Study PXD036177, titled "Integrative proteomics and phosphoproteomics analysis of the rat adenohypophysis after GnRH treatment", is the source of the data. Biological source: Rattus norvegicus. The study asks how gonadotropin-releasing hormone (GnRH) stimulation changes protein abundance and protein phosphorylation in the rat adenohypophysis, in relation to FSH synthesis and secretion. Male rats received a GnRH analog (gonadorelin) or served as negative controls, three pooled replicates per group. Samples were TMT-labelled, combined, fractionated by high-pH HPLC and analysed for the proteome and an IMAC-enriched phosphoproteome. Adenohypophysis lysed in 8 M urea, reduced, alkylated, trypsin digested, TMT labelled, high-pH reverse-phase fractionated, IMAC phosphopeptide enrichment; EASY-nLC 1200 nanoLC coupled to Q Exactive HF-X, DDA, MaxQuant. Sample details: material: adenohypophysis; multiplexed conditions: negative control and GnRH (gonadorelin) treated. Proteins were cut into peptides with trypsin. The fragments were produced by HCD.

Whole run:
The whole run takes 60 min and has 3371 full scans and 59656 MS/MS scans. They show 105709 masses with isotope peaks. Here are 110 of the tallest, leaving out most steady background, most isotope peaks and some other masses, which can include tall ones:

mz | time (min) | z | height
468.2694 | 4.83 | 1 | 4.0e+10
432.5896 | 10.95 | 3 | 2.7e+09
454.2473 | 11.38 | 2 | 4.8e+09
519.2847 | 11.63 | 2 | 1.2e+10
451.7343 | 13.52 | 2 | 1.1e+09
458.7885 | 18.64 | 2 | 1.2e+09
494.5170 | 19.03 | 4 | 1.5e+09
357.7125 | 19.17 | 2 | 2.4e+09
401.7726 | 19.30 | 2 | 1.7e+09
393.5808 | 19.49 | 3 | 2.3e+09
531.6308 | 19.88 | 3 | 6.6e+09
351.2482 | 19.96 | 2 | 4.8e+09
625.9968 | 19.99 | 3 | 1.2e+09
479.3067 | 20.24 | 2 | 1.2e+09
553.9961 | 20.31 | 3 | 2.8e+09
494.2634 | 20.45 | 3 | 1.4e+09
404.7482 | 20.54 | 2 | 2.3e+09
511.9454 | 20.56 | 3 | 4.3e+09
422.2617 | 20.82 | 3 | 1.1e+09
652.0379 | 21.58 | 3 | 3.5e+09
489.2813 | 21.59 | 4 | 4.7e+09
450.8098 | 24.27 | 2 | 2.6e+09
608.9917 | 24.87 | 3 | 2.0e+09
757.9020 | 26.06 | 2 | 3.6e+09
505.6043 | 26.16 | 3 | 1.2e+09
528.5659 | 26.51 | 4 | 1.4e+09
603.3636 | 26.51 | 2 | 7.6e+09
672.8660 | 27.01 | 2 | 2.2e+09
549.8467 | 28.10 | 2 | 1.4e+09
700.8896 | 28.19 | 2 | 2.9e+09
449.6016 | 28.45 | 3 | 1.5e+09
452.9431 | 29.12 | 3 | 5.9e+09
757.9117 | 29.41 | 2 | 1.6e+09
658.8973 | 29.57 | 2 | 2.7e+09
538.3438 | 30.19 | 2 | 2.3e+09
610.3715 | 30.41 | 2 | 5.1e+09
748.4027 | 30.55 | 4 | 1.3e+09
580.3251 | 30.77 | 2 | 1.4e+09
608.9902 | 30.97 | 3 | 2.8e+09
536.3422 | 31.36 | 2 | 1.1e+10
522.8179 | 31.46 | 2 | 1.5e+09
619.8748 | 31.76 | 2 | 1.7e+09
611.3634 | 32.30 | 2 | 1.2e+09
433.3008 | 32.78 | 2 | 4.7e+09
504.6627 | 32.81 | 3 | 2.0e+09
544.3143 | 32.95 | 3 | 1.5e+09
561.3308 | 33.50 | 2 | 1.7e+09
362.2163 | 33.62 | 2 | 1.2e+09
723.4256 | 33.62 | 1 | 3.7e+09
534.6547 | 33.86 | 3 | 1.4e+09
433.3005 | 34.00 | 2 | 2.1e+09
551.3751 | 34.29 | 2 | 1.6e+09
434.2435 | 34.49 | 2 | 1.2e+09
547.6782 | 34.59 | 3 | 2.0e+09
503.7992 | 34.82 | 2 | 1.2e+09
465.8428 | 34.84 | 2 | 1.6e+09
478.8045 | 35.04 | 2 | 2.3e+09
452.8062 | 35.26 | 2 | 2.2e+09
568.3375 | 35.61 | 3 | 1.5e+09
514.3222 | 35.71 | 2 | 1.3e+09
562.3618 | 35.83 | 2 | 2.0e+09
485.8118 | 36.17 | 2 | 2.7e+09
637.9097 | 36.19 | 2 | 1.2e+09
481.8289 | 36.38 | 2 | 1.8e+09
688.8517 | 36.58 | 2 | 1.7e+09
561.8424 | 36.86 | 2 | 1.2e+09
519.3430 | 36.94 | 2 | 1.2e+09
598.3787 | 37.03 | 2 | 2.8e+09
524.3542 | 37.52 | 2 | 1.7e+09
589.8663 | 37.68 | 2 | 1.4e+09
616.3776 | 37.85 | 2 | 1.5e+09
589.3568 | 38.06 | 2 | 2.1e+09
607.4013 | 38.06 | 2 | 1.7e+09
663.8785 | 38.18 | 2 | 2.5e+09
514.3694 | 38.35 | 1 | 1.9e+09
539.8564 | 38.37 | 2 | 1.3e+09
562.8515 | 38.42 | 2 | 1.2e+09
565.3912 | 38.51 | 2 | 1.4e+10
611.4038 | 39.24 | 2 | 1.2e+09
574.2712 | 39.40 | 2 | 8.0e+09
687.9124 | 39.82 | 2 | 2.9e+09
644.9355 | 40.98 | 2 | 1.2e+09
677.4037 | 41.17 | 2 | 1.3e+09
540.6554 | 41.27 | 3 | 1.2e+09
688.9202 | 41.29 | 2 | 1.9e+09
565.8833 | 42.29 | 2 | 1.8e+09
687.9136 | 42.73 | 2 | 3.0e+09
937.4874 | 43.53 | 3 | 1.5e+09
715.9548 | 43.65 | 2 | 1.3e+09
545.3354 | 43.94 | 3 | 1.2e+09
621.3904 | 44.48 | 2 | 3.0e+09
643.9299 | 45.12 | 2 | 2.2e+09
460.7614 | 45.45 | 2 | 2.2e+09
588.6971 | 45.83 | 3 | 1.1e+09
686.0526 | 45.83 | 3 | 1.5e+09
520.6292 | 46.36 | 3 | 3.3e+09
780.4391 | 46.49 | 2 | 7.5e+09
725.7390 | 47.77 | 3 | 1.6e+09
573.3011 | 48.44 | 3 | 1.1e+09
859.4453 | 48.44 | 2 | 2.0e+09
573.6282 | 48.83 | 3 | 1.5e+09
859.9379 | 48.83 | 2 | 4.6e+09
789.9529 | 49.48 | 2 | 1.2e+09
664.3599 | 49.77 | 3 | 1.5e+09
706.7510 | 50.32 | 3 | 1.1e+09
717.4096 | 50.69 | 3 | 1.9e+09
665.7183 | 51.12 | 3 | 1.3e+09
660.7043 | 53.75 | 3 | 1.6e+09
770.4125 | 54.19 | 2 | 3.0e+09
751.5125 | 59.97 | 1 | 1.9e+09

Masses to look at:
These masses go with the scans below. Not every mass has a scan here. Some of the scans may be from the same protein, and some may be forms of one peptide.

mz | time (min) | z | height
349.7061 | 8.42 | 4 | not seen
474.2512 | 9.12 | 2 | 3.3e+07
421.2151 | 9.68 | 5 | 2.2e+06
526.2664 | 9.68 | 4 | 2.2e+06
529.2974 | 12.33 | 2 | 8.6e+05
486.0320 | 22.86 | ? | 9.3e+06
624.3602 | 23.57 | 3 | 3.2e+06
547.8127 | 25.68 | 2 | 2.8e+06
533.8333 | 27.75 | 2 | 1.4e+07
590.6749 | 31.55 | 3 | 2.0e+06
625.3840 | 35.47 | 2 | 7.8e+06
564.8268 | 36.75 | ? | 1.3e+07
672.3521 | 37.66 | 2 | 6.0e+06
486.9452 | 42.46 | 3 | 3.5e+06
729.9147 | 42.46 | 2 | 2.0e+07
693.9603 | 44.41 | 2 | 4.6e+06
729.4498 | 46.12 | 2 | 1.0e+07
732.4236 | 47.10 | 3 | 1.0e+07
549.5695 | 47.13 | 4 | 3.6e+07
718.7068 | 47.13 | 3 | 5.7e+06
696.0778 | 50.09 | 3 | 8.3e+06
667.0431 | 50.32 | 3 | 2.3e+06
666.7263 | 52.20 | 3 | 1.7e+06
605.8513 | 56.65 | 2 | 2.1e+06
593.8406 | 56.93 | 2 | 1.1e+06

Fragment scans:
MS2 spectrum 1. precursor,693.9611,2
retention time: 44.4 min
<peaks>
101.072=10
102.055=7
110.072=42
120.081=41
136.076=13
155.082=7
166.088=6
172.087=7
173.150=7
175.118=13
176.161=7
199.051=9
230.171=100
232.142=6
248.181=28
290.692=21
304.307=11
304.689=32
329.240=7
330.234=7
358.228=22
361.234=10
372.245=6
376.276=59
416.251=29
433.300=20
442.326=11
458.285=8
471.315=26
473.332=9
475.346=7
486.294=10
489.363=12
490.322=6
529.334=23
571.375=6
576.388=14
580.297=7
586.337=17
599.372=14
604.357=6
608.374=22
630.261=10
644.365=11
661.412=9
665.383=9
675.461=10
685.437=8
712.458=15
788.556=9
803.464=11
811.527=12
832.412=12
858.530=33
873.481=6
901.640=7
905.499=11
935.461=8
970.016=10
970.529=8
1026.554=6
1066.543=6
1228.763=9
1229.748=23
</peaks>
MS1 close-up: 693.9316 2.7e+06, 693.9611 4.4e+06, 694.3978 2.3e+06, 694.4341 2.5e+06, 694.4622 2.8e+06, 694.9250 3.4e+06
Proposed peptide: (tmt)-QQLLVSLK(tmt)
Assignment confidence: very strong, 99%
Fragment annotation: 376.28 (y1), 489.36 (y2), 576.39 (y3), 675.46 (y4), 788.56 (y5), 901.64 (y6), 358.23 (b1), 486.29 (b2), 599.37 (b3), 712.46 (b4), 811.53 (b5), 330.23 (a1), 458.29 (a2), 571.38 (a3), 685.44 (precursor-NH3^2), 101.07 (imm(Q)), 230.17 (cleaved tag)

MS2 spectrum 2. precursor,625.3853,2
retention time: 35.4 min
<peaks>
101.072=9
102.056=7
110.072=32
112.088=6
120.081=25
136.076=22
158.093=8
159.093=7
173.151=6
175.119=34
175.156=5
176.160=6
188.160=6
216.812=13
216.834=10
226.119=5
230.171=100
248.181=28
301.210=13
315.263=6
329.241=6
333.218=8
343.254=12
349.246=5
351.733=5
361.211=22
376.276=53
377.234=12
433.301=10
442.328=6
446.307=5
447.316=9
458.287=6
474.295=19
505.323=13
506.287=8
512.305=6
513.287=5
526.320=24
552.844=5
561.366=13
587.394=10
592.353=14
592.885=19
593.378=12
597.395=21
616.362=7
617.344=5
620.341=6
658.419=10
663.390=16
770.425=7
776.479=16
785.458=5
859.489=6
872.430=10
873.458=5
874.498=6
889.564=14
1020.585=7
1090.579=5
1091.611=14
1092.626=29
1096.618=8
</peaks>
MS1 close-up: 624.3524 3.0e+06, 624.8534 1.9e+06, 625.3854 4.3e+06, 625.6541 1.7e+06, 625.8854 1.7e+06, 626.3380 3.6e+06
Proposed peptide: (tmt)-MILASEK(tmt)
Assignment confidence: very strong, 99%
Fragment annotation: 376.28 (y1), 505.32 (y2), 592.35 (y3), 663.39 (y4), 776.48 (y5), 889.56 (y6), 361.21 (b1), 474.30 (b2), 658.42 (b4), 874.50 (b6), 333.22 (a1), 446.31 (a2), 102.06 (imm(E)), 230.17 (cleaved tag)

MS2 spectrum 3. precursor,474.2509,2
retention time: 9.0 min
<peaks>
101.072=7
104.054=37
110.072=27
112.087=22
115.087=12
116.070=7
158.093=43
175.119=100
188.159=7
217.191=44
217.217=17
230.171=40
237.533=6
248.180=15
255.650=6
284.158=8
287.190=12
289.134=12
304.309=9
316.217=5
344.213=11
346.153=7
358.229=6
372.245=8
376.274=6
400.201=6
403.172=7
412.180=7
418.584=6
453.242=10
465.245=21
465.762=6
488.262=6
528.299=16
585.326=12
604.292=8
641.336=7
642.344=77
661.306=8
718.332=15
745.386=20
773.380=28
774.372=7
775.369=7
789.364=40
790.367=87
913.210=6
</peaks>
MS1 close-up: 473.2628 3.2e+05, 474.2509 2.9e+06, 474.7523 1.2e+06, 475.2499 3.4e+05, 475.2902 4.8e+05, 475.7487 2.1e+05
Proposed peptide: (tmt)-GGPSGGMR
Assignment confidence: moderate, 80%
Fragment annotation: 175.12 (y1), 604.29 (y6), 661.31 (y7), 287.19 (b1), 344.21 (b2), 528.30 (b4), 585.33 (b5), 642.34 (b6), 773.38 (b7), 158.09 (y1-NH3), 289.13 (y2-NH3), 346.15 (y3-NH3), 403.17 (y4-NH3), 316.22 (a2), 745.39 (a7), 465.25 (precursor-H2O^2), 104.05 (imm(M)), 112.09 (imm(R-NH3)), 230.17 (cleaved tag)

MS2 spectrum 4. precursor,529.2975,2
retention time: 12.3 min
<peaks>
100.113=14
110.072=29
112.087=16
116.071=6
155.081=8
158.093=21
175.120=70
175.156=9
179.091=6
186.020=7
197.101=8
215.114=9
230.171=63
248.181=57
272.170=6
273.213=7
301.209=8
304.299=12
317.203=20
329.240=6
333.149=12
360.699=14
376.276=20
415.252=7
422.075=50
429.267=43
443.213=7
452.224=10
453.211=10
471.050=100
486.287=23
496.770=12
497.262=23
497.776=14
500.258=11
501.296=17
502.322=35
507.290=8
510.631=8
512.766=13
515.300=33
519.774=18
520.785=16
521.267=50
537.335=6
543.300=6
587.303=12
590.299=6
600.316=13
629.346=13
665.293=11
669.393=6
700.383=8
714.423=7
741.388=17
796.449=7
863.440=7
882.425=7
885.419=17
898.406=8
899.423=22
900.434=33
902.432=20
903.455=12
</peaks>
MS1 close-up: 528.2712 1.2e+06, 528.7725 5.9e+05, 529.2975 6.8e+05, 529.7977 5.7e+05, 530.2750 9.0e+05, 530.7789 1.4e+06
Proposed peptide: (tmt)-SPEGPVSR
Assignment confidence: strong, 95%
Fragment annotation: 175.12 (y1), 515.30 (y5), 741.39 (y7), 317.20 (b1), 543.30 (b3), 600.32 (b4), 796.45 (b6), 158.09 (y1-NH3), 520.79 (precursor-NH3^2), 112.09 (imm(R-NH3)), 230.17 (cleaved tag)

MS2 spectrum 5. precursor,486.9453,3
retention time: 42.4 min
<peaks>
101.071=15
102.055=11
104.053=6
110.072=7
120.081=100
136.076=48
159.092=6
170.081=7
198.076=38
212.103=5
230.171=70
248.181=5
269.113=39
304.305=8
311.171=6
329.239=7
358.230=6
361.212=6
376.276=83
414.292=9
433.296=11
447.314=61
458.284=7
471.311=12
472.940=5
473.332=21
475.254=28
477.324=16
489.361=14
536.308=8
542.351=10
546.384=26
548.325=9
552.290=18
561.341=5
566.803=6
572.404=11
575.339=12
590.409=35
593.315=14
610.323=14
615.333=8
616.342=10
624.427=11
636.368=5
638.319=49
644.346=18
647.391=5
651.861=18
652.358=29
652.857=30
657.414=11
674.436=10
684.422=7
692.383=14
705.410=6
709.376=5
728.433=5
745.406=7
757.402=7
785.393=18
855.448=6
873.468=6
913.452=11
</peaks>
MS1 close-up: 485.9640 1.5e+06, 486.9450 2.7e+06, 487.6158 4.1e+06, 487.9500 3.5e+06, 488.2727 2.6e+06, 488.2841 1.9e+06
Proposed peptide: (tmt)-MNYFQVAK(tmt)
Assignment confidence: very strong, 99%
Fragment annotation: 376.28 (y1), 447.31 (y2), 546.38 (y3), 674.44 (y4), 361.21 (b1), 475.25 (b2), 638.32 (b3), 785.39 (b4), 913.45 (b5), 657.41 (y4-NH3), 610.32 (a3), 101.07 (imm(Q)), 104.05 (imm(M)), 120.08 (imm(F)), 136.08 (imm(Y)), 230.17 (cleaved tag)

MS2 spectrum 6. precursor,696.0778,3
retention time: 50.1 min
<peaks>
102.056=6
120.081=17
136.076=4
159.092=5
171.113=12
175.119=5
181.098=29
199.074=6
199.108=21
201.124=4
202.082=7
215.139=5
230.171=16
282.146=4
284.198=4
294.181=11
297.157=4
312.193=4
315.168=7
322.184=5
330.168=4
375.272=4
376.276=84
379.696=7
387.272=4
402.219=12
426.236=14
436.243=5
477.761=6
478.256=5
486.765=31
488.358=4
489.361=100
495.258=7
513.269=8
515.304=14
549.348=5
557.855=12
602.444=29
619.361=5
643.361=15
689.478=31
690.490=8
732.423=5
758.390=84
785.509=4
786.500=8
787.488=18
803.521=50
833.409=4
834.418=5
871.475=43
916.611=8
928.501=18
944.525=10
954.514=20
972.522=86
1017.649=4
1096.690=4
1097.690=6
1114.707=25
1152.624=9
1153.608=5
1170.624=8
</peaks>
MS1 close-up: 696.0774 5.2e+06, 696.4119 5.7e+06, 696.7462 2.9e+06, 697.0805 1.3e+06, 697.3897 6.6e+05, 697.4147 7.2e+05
Proposed peptide: (tmt)-GDLQDLTPTINSLIK(tmt)
Assignment confidence: very strong, 99%
Fragment annotation: 376.28 (y1), 489.36 (y2), 602.44 (y3), 689.48 (y4), 803.52 (y5), 916.61 (y6), 1017.65 (y7), 1114.71 (y8), 557.86 (y8^2), 402.22 (b2), 515.30 (b3), 643.36 (b4), 758.39 (b5), 871.48 (b6), 972.52 (b7), 1170.62 (b9), 785.51 (y5-H2O), 786.50 (y5-NH3), 1096.69 (y8-H2O), 549.35 (y8-NH3^2), 954.51 (b7-H2O), 944.53 (a7), 171.11 (TP-CO internal), 181.10 (TP-H2O internal), 199.11 (TP internal), 201.12 (SL internal), 202.08 (NS internal), 215.14 (LT internal), 294.18 (LTP-H2O internal), 297.16 (INS-H2O internal), 312.19 (LTP internal), 315.17 (INS internal), 330.17 (DLT internal), 426.24 (PTIN internal), 513.27 (PTINS internal), 230.17 (cleaved tag)

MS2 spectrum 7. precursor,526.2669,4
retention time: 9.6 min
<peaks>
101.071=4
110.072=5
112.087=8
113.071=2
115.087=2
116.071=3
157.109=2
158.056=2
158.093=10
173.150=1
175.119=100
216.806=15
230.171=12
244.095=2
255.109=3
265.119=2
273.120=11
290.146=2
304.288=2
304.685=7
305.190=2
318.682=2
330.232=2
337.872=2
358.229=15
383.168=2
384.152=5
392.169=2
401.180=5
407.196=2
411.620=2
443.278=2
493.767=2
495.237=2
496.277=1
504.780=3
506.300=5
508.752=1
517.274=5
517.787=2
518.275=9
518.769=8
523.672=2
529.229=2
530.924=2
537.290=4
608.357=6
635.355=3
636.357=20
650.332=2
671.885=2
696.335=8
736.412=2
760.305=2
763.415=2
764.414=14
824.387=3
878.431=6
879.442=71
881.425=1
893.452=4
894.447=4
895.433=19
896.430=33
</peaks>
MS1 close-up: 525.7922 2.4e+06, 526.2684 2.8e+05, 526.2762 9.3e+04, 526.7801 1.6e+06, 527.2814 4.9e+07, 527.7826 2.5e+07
Proposed peptide: (tmt)-HTGEK(tmt)PYAC(cam)AHC(cam)GR
Assignment confidence: strong, 90%
Fragment annotation: 175.12 (y1), 392.17 (y3), 529.23 (y4), 265.12 (y4^2), 760.31 (y6), 506.30 (b5^2), 337.87 (b5^3), 636.36 (b7^2), 671.89 (b8^2), 157.11 (y1-H2O), 158.09 (y1-NH3), 110.07 (imm(H)), 112.09 (imm(R-NH3)), 230.17 (cleaved tag)

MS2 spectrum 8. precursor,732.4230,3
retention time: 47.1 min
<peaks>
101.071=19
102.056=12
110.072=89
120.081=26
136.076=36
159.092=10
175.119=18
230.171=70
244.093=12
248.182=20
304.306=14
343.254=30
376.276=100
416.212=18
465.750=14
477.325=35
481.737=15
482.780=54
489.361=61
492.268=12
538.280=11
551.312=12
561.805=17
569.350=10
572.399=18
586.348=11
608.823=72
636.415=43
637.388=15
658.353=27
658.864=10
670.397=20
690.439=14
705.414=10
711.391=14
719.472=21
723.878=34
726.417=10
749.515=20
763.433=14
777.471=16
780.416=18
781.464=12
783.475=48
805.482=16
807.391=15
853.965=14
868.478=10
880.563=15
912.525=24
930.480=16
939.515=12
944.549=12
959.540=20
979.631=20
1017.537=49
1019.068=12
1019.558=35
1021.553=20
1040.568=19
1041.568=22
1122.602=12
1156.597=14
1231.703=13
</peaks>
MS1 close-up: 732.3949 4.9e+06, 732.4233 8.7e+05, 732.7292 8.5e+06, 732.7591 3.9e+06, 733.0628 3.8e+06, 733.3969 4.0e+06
Proposed peptide: (tmt)-FDK(tmt)DHDVMLFLK(tmt)
Assignment confidence: very strong, 99%
Fragment annotation: 376.28 (y1), 489.36 (y2), 749.52 (y4), 880.56 (y5), 979.63 (y6), 1231.70 (y8), 492.27 (b2), 482.78 (b4^2), 551.31 (b5^2), 608.82 (b6^2), 658.35 (b7^2), 723.88 (b8^2), 780.42 (b9^2), 853.97 (b10^2), 726.42 (precursor-H2O^3), 110.07 (imm(H)), 120.08 (imm(F)), 230.17 (cleaved tag)

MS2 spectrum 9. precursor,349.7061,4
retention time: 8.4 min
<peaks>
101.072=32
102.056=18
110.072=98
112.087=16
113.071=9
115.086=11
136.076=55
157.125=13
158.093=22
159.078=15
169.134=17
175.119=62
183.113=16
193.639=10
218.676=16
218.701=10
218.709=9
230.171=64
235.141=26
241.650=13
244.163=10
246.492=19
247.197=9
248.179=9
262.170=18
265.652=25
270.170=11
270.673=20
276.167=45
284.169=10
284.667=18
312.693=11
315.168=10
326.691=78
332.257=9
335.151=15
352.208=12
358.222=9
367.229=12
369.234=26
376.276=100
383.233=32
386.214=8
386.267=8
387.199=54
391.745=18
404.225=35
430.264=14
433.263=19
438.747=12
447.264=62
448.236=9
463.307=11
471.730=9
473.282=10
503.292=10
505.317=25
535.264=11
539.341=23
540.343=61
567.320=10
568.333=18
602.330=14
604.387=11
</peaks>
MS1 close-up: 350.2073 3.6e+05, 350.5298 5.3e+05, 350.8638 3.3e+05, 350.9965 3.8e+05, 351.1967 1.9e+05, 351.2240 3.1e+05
Proposed peptide: (tmt)-RHEIQVQTR
Assignment confidence: very strong, 99%
Fragment annotation: 175.12 (y1), 276.17 (y2), 404.23 (y3), 503.29 (y4), 386.27 (b1), 193.64 (b1^2), 262.17 (b2^2), 326.69 (b3^2), 383.23 (b4^2), 447.26 (b5^2), 158.09 (y1-NH3), 386.21 (y3-H2O), 387.20 (y3-NH3), 505.32 (b2-H2O), 438.75 (b5-NH3^2), 101.07 (imm(Q)), 102.06 (imm(E)), 110.07 (imm(H)), 112.09 (imm(R-NH3)), 230.17 (cleaved tag)

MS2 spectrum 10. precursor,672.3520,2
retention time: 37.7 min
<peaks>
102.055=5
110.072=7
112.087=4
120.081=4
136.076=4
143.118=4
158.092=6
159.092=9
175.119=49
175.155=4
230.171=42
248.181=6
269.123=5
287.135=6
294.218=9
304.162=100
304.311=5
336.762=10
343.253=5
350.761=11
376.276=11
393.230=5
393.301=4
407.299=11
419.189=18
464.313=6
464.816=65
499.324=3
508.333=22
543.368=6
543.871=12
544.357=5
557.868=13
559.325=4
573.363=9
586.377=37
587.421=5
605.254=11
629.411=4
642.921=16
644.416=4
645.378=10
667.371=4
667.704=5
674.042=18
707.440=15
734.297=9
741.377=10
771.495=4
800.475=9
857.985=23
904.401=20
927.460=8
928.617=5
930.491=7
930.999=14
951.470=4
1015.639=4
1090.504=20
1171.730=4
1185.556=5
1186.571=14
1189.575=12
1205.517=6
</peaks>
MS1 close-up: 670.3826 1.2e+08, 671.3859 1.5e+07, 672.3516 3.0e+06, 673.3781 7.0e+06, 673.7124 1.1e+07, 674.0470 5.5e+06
Proposed peptide: (tmt)-YYNAWIER
Assignment confidence: strong, 95%
Fragment annotation: 175.12 (y1), 304.16 (y2), 951.47 (y7), 393.23 (b1), 741.38 (b4), 927.46 (b5), 158.09 (y1-NH3), 287.14 (y2-NH3), 102.06 (imm(E)), 112.09 (imm(R-NH3)), 136.08 (imm(Y)), 159.09 (imm(W)), 230.17 (cleaved tag)

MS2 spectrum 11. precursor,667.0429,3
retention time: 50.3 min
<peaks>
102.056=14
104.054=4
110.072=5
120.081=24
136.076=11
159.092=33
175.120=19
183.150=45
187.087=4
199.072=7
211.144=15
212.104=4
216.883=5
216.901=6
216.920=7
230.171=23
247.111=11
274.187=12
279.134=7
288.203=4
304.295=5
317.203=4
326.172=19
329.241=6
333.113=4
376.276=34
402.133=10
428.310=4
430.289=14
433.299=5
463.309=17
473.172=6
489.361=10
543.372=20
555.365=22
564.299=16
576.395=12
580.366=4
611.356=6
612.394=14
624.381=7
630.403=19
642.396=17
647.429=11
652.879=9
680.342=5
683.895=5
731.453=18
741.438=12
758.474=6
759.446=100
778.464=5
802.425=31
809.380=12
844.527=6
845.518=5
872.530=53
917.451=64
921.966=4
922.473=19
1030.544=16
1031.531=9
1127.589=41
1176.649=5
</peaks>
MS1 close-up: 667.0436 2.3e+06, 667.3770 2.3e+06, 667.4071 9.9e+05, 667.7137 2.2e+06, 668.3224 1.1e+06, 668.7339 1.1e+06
Proposed peptide: (tmt)-SLLSELPIDC(cam)SPALVR
Assignment confidence: very strong, 99%
Fragment annotation: 175.12 (y1), 274.19 (y2), 555.37 (y5), 642.40 (y6), 802.43 (y7), 917.45 (y8), 1030.54 (y9), 1127.59 (y10), 564.30 (y10^2), 317.20 (b1), 430.29 (b2), 543.37 (b3), 630.40 (b4), 759.45 (b5), 872.53 (b6), 624.38 (y6-H2O), 612.39 (b4-H2O), 741.44 (b5-H2O), 731.45 (a5), 183.15 (LP-CO internal), 211.14 (LP internal), 326.17 (PID internal), 102.06 (imm(E)), 230.17 (cleaved tag)

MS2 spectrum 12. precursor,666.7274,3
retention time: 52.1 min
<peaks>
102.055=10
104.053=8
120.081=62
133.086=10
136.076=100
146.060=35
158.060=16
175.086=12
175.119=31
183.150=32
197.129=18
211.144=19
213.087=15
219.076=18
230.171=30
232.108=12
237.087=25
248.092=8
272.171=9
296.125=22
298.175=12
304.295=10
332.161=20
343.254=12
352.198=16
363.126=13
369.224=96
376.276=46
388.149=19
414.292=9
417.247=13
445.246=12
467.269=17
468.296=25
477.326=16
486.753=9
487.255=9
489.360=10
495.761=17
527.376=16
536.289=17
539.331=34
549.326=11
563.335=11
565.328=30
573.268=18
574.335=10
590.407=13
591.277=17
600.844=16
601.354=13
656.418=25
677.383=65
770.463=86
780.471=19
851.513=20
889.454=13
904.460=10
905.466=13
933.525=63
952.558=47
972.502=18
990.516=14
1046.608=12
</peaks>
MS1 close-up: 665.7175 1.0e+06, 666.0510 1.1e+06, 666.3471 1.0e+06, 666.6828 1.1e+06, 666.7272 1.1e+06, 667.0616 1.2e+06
Proposed peptide: (tmt)-LALENYITALQAVPPR
Assignment confidence: very strong, 99%
Fragment annotation: 175.12 (y1), 272.17 (y2), 369.22 (y3), 468.30 (y4), 539.33 (y5), 780.47 (y7), 851.51 (y8), 952.56 (y9), 343.25 (b1), 414.29 (b2), 527.38 (b3), 656.42 (b4), 770.46 (b5), 933.53 (b6), 1046.61 (b7), 352.20 (y3-NH3), 197.13 (VP internal), 102.06 (imm(E)), 136.08 (imm(Y)), 230.17 (cleaved tag)

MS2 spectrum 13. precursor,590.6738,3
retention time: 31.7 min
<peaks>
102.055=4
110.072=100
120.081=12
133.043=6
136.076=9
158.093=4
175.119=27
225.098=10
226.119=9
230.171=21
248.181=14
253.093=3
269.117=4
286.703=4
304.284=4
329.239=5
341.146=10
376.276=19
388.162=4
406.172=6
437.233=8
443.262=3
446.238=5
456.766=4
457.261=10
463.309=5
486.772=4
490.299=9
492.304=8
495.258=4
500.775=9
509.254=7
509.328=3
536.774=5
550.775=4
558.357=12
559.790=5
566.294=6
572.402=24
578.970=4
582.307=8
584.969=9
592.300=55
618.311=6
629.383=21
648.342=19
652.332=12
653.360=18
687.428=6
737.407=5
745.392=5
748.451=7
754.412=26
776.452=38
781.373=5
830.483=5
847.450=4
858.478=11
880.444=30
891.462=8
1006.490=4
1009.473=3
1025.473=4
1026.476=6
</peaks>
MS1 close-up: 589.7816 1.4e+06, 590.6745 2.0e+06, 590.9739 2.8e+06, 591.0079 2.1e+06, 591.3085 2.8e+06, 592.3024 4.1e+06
Proposed peptide: (tmt)-TTSEPLPQDPVK(tmt)
Assignment confidence: strong, 90%
Fragment annotation: 376.28 (y1), 572.40 (y3), 286.70 (y3^2), 687.43 (y4), 456.77 (y6^2), 648.34 (b4), 745.39 (b5), 858.48 (b6), 830.48 (a6), 102.06 (imm(E)), 230.17 (cleaved tag)
Probable second peptide in the scan: (tmt)-VYC(cam)IDHTYTTIR (3+, m/z 590.97): 175.12 (y1), 490.30 (y4), 492.30 (b2), 652.33 (b3), 653.36 (y5), 754.41 (y6), 880.44 (b5), 1006.49 (y8)

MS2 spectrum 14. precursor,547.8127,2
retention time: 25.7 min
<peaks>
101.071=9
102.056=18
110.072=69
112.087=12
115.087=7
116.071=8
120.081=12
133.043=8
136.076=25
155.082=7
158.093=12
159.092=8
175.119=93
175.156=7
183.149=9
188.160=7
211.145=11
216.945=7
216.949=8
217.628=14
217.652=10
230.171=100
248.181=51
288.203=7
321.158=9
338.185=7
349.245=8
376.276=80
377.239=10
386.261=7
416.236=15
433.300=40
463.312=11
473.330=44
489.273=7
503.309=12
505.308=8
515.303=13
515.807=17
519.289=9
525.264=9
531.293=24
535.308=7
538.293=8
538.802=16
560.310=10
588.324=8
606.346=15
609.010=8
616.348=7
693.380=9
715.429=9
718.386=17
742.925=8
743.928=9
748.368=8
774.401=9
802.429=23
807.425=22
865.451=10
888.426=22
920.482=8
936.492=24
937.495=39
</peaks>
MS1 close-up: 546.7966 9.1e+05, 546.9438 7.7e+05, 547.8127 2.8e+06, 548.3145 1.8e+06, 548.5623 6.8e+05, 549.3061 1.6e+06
Proposed peptide: (tmt)-FSAASNLR
Assignment confidence: very strong, 98%
Fragment annotation: 175.12 (y1), 288.20 (y2), 489.27 (y4), 560.31 (y5), 718.39 (y7), 377.24 (b1), 535.31 (b3), 606.35 (b4), 693.38 (b5), 807.43 (b6), 158.09 (y1-NH3), 349.25 (a1), 538.80 (precursor-H2O^2), 112.09 (imm(R-NH3)), 120.08 (imm(F)), 230.17 (cleaved tag)

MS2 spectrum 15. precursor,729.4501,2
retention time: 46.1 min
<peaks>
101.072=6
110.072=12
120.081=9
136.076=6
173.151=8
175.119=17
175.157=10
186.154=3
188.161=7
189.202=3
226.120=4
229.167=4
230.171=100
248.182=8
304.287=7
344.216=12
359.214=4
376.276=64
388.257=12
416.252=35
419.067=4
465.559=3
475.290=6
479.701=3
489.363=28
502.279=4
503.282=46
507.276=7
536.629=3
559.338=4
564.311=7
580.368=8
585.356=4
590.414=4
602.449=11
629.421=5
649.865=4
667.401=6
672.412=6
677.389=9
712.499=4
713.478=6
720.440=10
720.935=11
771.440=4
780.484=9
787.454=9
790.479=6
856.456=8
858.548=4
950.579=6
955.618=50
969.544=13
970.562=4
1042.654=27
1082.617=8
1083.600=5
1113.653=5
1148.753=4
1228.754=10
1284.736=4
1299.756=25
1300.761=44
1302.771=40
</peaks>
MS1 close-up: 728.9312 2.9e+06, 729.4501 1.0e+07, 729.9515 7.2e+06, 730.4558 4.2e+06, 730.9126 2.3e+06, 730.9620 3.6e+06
Proposed peptide: (tmt)-WSPQQLLK(tmt)
Assignment confidence: very strong, 99%
Fragment annotation: 376.28 (y1), 489.36 (y2), 602.45 (y3), 858.55 (y5), 955.62 (y6), 1042.65 (y7), 416.25 (b1), 503.28 (b2), 856.46 (b5), 969.54 (b6), 1082.62 (b7), 712.50 (y4-H2O), 713.48 (y4-NH3), 388.26 (a1), 475.29 (a2), 720.44 (precursor-H2O^2), 720.94 (precursor-NH3^2), 226.12 (PQ internal), 101.07 (imm(Q)), 230.17 (cleaved tag)

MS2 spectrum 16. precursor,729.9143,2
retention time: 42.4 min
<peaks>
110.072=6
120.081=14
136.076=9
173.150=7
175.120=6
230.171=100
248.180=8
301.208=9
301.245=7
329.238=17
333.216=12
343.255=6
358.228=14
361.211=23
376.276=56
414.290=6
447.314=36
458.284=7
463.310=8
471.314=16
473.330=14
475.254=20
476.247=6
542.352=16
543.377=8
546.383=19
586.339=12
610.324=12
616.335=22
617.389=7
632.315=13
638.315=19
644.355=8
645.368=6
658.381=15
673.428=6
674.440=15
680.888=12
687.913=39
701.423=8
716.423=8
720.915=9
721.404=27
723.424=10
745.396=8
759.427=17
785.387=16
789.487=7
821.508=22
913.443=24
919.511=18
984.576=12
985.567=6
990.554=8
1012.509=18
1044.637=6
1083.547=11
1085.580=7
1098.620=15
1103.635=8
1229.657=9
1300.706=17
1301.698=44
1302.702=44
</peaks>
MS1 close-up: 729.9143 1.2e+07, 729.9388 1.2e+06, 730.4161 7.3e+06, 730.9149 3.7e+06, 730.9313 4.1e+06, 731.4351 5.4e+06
Same neutral mass as scan 5, in a different charge state and at about the same time. Shared peaks include scan 5's b2, b3, b4, b5, y1, y2, y3 and y4.
Proposed peptide: (tmt)-MNYFQVAK(tmt)
Assignment confidence: very strong, 99%
Fragment annotation: 376.28 (y1), 447.31 (y2), 546.38 (y3), 674.44 (y4), 821.51 (y5), 984.58 (y6), 1098.62 (y7), 361.21 (b1), 475.25 (b2), 638.32 (b3), 785.39 (b4), 913.44 (b5), 1012.51 (b6), 1083.55 (b7), 333.22 (a1), 610.32 (a3), 720.92 (precursor-H2O^2), 721.40 (precursor-NH3^2), 120.08 (imm(F)), 136.08 (imm(Y)), 230.17 (cleaved tag)

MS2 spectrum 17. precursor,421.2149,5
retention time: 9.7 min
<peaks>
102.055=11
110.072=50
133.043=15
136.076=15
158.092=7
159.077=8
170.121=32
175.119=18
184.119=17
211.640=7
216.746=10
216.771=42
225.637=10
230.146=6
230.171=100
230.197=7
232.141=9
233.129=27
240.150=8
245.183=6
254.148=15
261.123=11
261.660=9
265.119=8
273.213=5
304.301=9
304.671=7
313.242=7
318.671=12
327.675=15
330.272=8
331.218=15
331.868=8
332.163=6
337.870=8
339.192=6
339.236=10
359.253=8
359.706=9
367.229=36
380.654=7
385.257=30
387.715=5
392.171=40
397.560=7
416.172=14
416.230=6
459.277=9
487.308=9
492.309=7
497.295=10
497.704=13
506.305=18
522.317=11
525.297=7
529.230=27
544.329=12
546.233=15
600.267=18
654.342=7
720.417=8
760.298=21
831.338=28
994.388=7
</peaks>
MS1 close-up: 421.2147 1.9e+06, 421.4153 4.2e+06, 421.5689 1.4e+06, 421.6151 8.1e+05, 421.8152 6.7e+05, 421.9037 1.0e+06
The same neutral mass as scan 7, in a different charge state and at about the same time. Shared peaks include that scan's b5^2, b5^3, y1, y3, y4, y4^2 and y6.
Proposed peptide: (tmt)-HTGEK(tmt)PYAC(cam)AHC(cam)GR
Assignment confidence: very strong, 99%
Fragment annotation: 175.12 (y1), 232.14 (y2), 392.17 (y3), 529.23 (y4), 265.12 (y4^2), 600.27 (y5), 760.30 (y6), 380.65 (y6^2), 831.34 (y7), 416.17 (y7^2), 994.39 (y8), 497.70 (y8^2), 546.23 (y9^2), 367.23 (b1), 184.12 (b1^2), 525.30 (b3), 654.34 (b4), 327.68 (b4^2), 506.31 (b5^2), 337.87 (b5^3), 158.09 (y1-NH3), 225.64 (b2-H2O^2), 254.15 (b3-H2O^2), 318.67 (b4-H2O^2), 339.24 (a1), 159.08 (TG internal), 233.13 (PY-CO internal), 261.12 (PY internal), 332.16 (PYA internal), 487.31 (EK(tmt) internal), 544.33 (GEK(tmt) internal), 102.06 (imm(E)), 110.07 (imm(H)), 133.04 (imm(C(cam))), 136.08 (imm(Y)), 230.17 (cleaved tag)

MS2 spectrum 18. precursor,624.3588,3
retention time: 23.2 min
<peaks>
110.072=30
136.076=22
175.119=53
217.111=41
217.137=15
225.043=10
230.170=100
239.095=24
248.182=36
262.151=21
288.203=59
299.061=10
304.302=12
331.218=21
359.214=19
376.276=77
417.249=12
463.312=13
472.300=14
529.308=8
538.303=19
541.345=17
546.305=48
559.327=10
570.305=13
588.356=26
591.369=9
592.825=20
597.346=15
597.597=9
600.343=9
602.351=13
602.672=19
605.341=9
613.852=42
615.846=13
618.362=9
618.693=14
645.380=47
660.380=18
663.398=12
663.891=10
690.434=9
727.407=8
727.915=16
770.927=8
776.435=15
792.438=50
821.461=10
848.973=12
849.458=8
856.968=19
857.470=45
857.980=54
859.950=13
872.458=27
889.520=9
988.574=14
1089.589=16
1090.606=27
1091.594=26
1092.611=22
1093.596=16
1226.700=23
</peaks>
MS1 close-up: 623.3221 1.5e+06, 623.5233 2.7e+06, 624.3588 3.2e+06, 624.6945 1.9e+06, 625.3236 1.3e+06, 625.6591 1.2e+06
Proposed peptide: (tmt)-TSGAVPPK(tmt)EEELR
Assignment confidence: very strong, 99%
Fragment annotation: 175.12 (y1), 288.20 (y2), 417.25 (y3), 1226.70 (y8), 613.85 (y8^2), 727.41 (y11^2), 770.93 (y12^2), 331.22 (b1), 546.31 (b4), 645.38 (b5), 663.40 (b9^2), 727.92 (b10^2), 792.44 (b11^2), 848.97 (b12^2), 605.34 (y8-NH3^2), 821.46 (b7-H2O), 618.36 (precursor-H2O^3), 618.69 (precursor-NH3^3), 230.17 (cleaved tag)

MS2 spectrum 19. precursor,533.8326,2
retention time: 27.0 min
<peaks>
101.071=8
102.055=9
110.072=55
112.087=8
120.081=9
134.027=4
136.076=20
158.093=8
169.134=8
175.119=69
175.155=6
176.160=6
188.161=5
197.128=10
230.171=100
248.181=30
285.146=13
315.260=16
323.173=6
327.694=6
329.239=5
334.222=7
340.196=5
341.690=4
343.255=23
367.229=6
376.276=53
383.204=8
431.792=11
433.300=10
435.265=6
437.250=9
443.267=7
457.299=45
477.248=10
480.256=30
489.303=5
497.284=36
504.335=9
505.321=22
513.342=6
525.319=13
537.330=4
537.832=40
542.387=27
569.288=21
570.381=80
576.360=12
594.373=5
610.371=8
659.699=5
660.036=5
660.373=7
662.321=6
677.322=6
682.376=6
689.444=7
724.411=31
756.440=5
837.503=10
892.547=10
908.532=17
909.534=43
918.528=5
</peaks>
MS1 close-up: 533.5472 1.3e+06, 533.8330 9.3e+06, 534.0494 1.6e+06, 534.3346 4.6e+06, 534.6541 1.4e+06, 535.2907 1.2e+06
Proposed peptide: (tmt)-INIPPQR
Assignment confidence: very strong, 98%
Fragment annotation: 175.12 (y1), 497.28 (y4), 610.37 (y5), 724.41 (y6), 343.26 (b1), 457.30 (b2), 570.38 (b3), 892.55 (b6), 158.09 (y1-NH3), 383.20 (y3-NH3), 480.26 (y4-NH3), 315.26 (a1), 542.39 (a3), 525.32 (precursor-NH3^2), 323.17 (PPQ internal), 101.07 (imm(Q)), 112.09 (imm(R-NH3)), 230.17 (cleaved tag)

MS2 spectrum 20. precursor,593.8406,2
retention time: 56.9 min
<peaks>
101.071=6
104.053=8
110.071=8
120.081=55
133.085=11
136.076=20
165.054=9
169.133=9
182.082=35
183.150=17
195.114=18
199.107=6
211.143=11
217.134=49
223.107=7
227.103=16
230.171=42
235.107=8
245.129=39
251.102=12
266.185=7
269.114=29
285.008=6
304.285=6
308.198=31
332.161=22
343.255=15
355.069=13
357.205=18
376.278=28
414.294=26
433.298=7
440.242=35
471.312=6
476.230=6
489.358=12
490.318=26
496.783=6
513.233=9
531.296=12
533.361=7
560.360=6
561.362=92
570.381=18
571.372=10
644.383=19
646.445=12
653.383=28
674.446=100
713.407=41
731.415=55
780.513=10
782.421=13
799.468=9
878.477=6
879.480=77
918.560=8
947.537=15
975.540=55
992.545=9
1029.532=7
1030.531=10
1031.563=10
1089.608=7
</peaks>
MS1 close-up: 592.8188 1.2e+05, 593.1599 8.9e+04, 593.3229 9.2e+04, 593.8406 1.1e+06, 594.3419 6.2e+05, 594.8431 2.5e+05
Proposed peptide: (tmt)-IAFIPFSY
Assignment confidence: very strong, 98%
Fragment annotation: 182.08 (y1), 269.11 (y2), 513.23 (y4), 343.26 (b1), 414.29 (b2), 561.36 (b3), 674.45 (b4), 918.56 (b6), 251.10 (y2-H2O), 533.36 (a3), 332.16 (PFS internal), 120.08 (imm(F)), 136.08 (imm(Y)), 230.17 (cleaved tag)

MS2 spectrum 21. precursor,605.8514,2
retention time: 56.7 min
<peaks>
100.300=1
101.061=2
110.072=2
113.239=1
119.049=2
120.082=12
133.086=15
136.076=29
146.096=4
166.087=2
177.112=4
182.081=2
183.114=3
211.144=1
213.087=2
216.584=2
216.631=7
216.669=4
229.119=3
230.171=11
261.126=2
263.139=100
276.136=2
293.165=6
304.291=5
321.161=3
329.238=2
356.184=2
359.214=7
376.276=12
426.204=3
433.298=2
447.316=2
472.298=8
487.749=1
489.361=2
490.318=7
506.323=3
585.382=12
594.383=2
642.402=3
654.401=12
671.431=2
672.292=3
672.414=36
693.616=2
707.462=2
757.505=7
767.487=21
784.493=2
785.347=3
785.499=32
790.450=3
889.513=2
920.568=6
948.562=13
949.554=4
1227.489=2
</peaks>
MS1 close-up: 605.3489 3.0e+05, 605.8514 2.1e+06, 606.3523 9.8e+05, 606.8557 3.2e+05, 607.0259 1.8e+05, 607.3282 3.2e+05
Proposed peptide: (tmt)-ELISLYPF
Assignment confidence: very strong, 99%
Fragment annotation: 166.09 (y1), 263.14 (y2), 426.20 (y3), 359.21 (b1), 472.30 (b2), 585.38 (b3), 672.41 (b4), 785.50 (b5), 948.56 (b6), 654.40 (b4-H2O), 767.49 (b5-H2O), 757.51 (a5), 920.57 (a6), 261.13 (YP internal), 120.08 (imm(F)), 136.08 (imm(Y)), 230.17 (cleaved tag)

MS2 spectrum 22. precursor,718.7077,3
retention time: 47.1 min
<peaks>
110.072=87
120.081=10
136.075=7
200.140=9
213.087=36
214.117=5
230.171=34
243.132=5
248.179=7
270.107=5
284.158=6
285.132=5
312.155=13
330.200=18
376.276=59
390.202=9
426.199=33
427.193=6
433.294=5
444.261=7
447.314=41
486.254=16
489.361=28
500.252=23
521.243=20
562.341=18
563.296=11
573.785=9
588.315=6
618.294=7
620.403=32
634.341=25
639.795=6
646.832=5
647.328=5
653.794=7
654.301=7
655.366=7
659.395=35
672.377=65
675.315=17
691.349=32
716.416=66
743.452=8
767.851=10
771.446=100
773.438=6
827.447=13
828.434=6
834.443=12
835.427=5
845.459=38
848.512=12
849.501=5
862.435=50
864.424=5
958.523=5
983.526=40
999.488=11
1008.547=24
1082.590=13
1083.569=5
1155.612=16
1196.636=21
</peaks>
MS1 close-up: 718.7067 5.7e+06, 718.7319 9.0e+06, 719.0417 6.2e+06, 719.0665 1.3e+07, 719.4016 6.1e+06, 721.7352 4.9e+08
Proposed peptide: (tmt)-FGEAPMHFC(cam)EVMLK(tmt)
Assignment confidence: very strong, 99%
Fragment annotation: 376.28 (y1), 489.36 (y2), 620.40 (y3), 848.51 (y5), 1008.55 (y6), 1155.61 (y7), 646.83 (y8^2), 563.30 (b3), 634.34 (b4), 862.44 (b6), 999.49 (b7), 500.25 (b7^2), 573.79 (b8^2), 653.79 (b9^2), 767.85 (b11^2), 834.44 (a6), 110.07 (imm(H)), 120.08 (imm(F)), 230.17 (cleaved tag), 654.30 (b9^2+i)

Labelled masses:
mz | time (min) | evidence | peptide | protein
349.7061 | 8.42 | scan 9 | (tmt)-RHEIQVQTR | Eif2ak4
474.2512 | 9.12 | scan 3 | (tmt)-GGPSGGMR (uncertain) | G3bp1, if the peptide is right
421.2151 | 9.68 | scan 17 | (tmt)-HTGEK(tmt)PYAC(cam)AHC(cam)GR | Zfp771
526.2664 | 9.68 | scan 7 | (tmt)-HTGEK(tmt)PYAC(cam)AHC(cam)GR | Zfp771
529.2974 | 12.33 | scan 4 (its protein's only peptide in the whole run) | (tmt)-SPEGPVSR | Usp36 (rests on one peptide)
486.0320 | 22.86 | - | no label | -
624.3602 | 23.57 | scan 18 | (tmt)-TSGAVPPK(tmt)EEELR | Anapc2
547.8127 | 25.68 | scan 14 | (tmt)-FSAASNLR | Zfp771
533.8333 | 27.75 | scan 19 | (tmt)-INIPPQR | G3bp1
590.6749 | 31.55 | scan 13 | (tmt)-TTSEPLPQDPVK(tmt) | App
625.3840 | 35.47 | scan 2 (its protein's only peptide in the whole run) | (tmt)-MILASEK(tmt) | Dhx16 (rests on one peptide)
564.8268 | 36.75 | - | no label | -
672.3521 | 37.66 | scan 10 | (tmt)-YYNAWIER | Eif2ak4
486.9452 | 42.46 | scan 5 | (tmt)-MNYFQVAK(tmt) | Usp7
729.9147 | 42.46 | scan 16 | (tmt)-MNYFQVAK(tmt) | Usp7
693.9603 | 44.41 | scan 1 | (tmt)-QQLLVSLK(tmt) | Anapc2
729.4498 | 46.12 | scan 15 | (tmt)-WSPQQLLK(tmt) | Eif2ak4
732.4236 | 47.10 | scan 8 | (tmt)-FDK(tmt)DHDVMLFLK(tmt) | Usp7
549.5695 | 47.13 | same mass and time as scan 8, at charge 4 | (tmt)-FDK(tmt)DHDVMLFLK(tmt) | Usp7
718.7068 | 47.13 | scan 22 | (tmt)-FGEAPMHFC(cam)EVMLK(tmt) | Anapc2
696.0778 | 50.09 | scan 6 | (tmt)-GDLQDLTPTINSLIK(tmt) | Eif2ak4
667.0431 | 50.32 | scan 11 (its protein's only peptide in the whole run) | (tmt)-SLLSELPIDC(cam)SPALVR | Nprl3 (rests on one peptide)
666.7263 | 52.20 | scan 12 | (tmt)-LALENYITALQAVPPR | App
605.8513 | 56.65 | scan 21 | (tmt)-ELISLYPF | Tgfbrap1
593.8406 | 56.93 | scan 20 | (tmt)-IAFIPFSY | Ace

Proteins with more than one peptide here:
- Scans 1, 18 and 22: 3 peptides of Anaphase-promoting complex subunit 2 (Anapc2, F7EWF8). These scans cover residues 58-70, 386-393 and 563-576 of its 897 residues.
- Scans 5, 8 and 16: 2 peptides of Ubiquitin carboxyl-terminal hydrolase 7 (Usp7, Q4VSI4). These scans cover residues 680-691 and 818-825 of its 1103 residues.
- Scans 6, 9, 10 and 15: 4 peptides of eIF-2-alpha kinase GCN2 (Eif2ak4, D4A7V9). These scans cover residues 528-535, 651-658, 1265-1279 and 1549-1557 of its 1649 residues.
- Scans 7, 14 and 17: 2 peptides of Zinc finger protein 771 (Zfp771, F1M1R7). These scans cover residues 169-176 and 182-195 of its 358 residues.
- Scans 12 and 13: 2 peptides of Amyloid-beta precursor protein (App, P08592). These scans cover residues 352-363 and 471-486 of its 770 residues.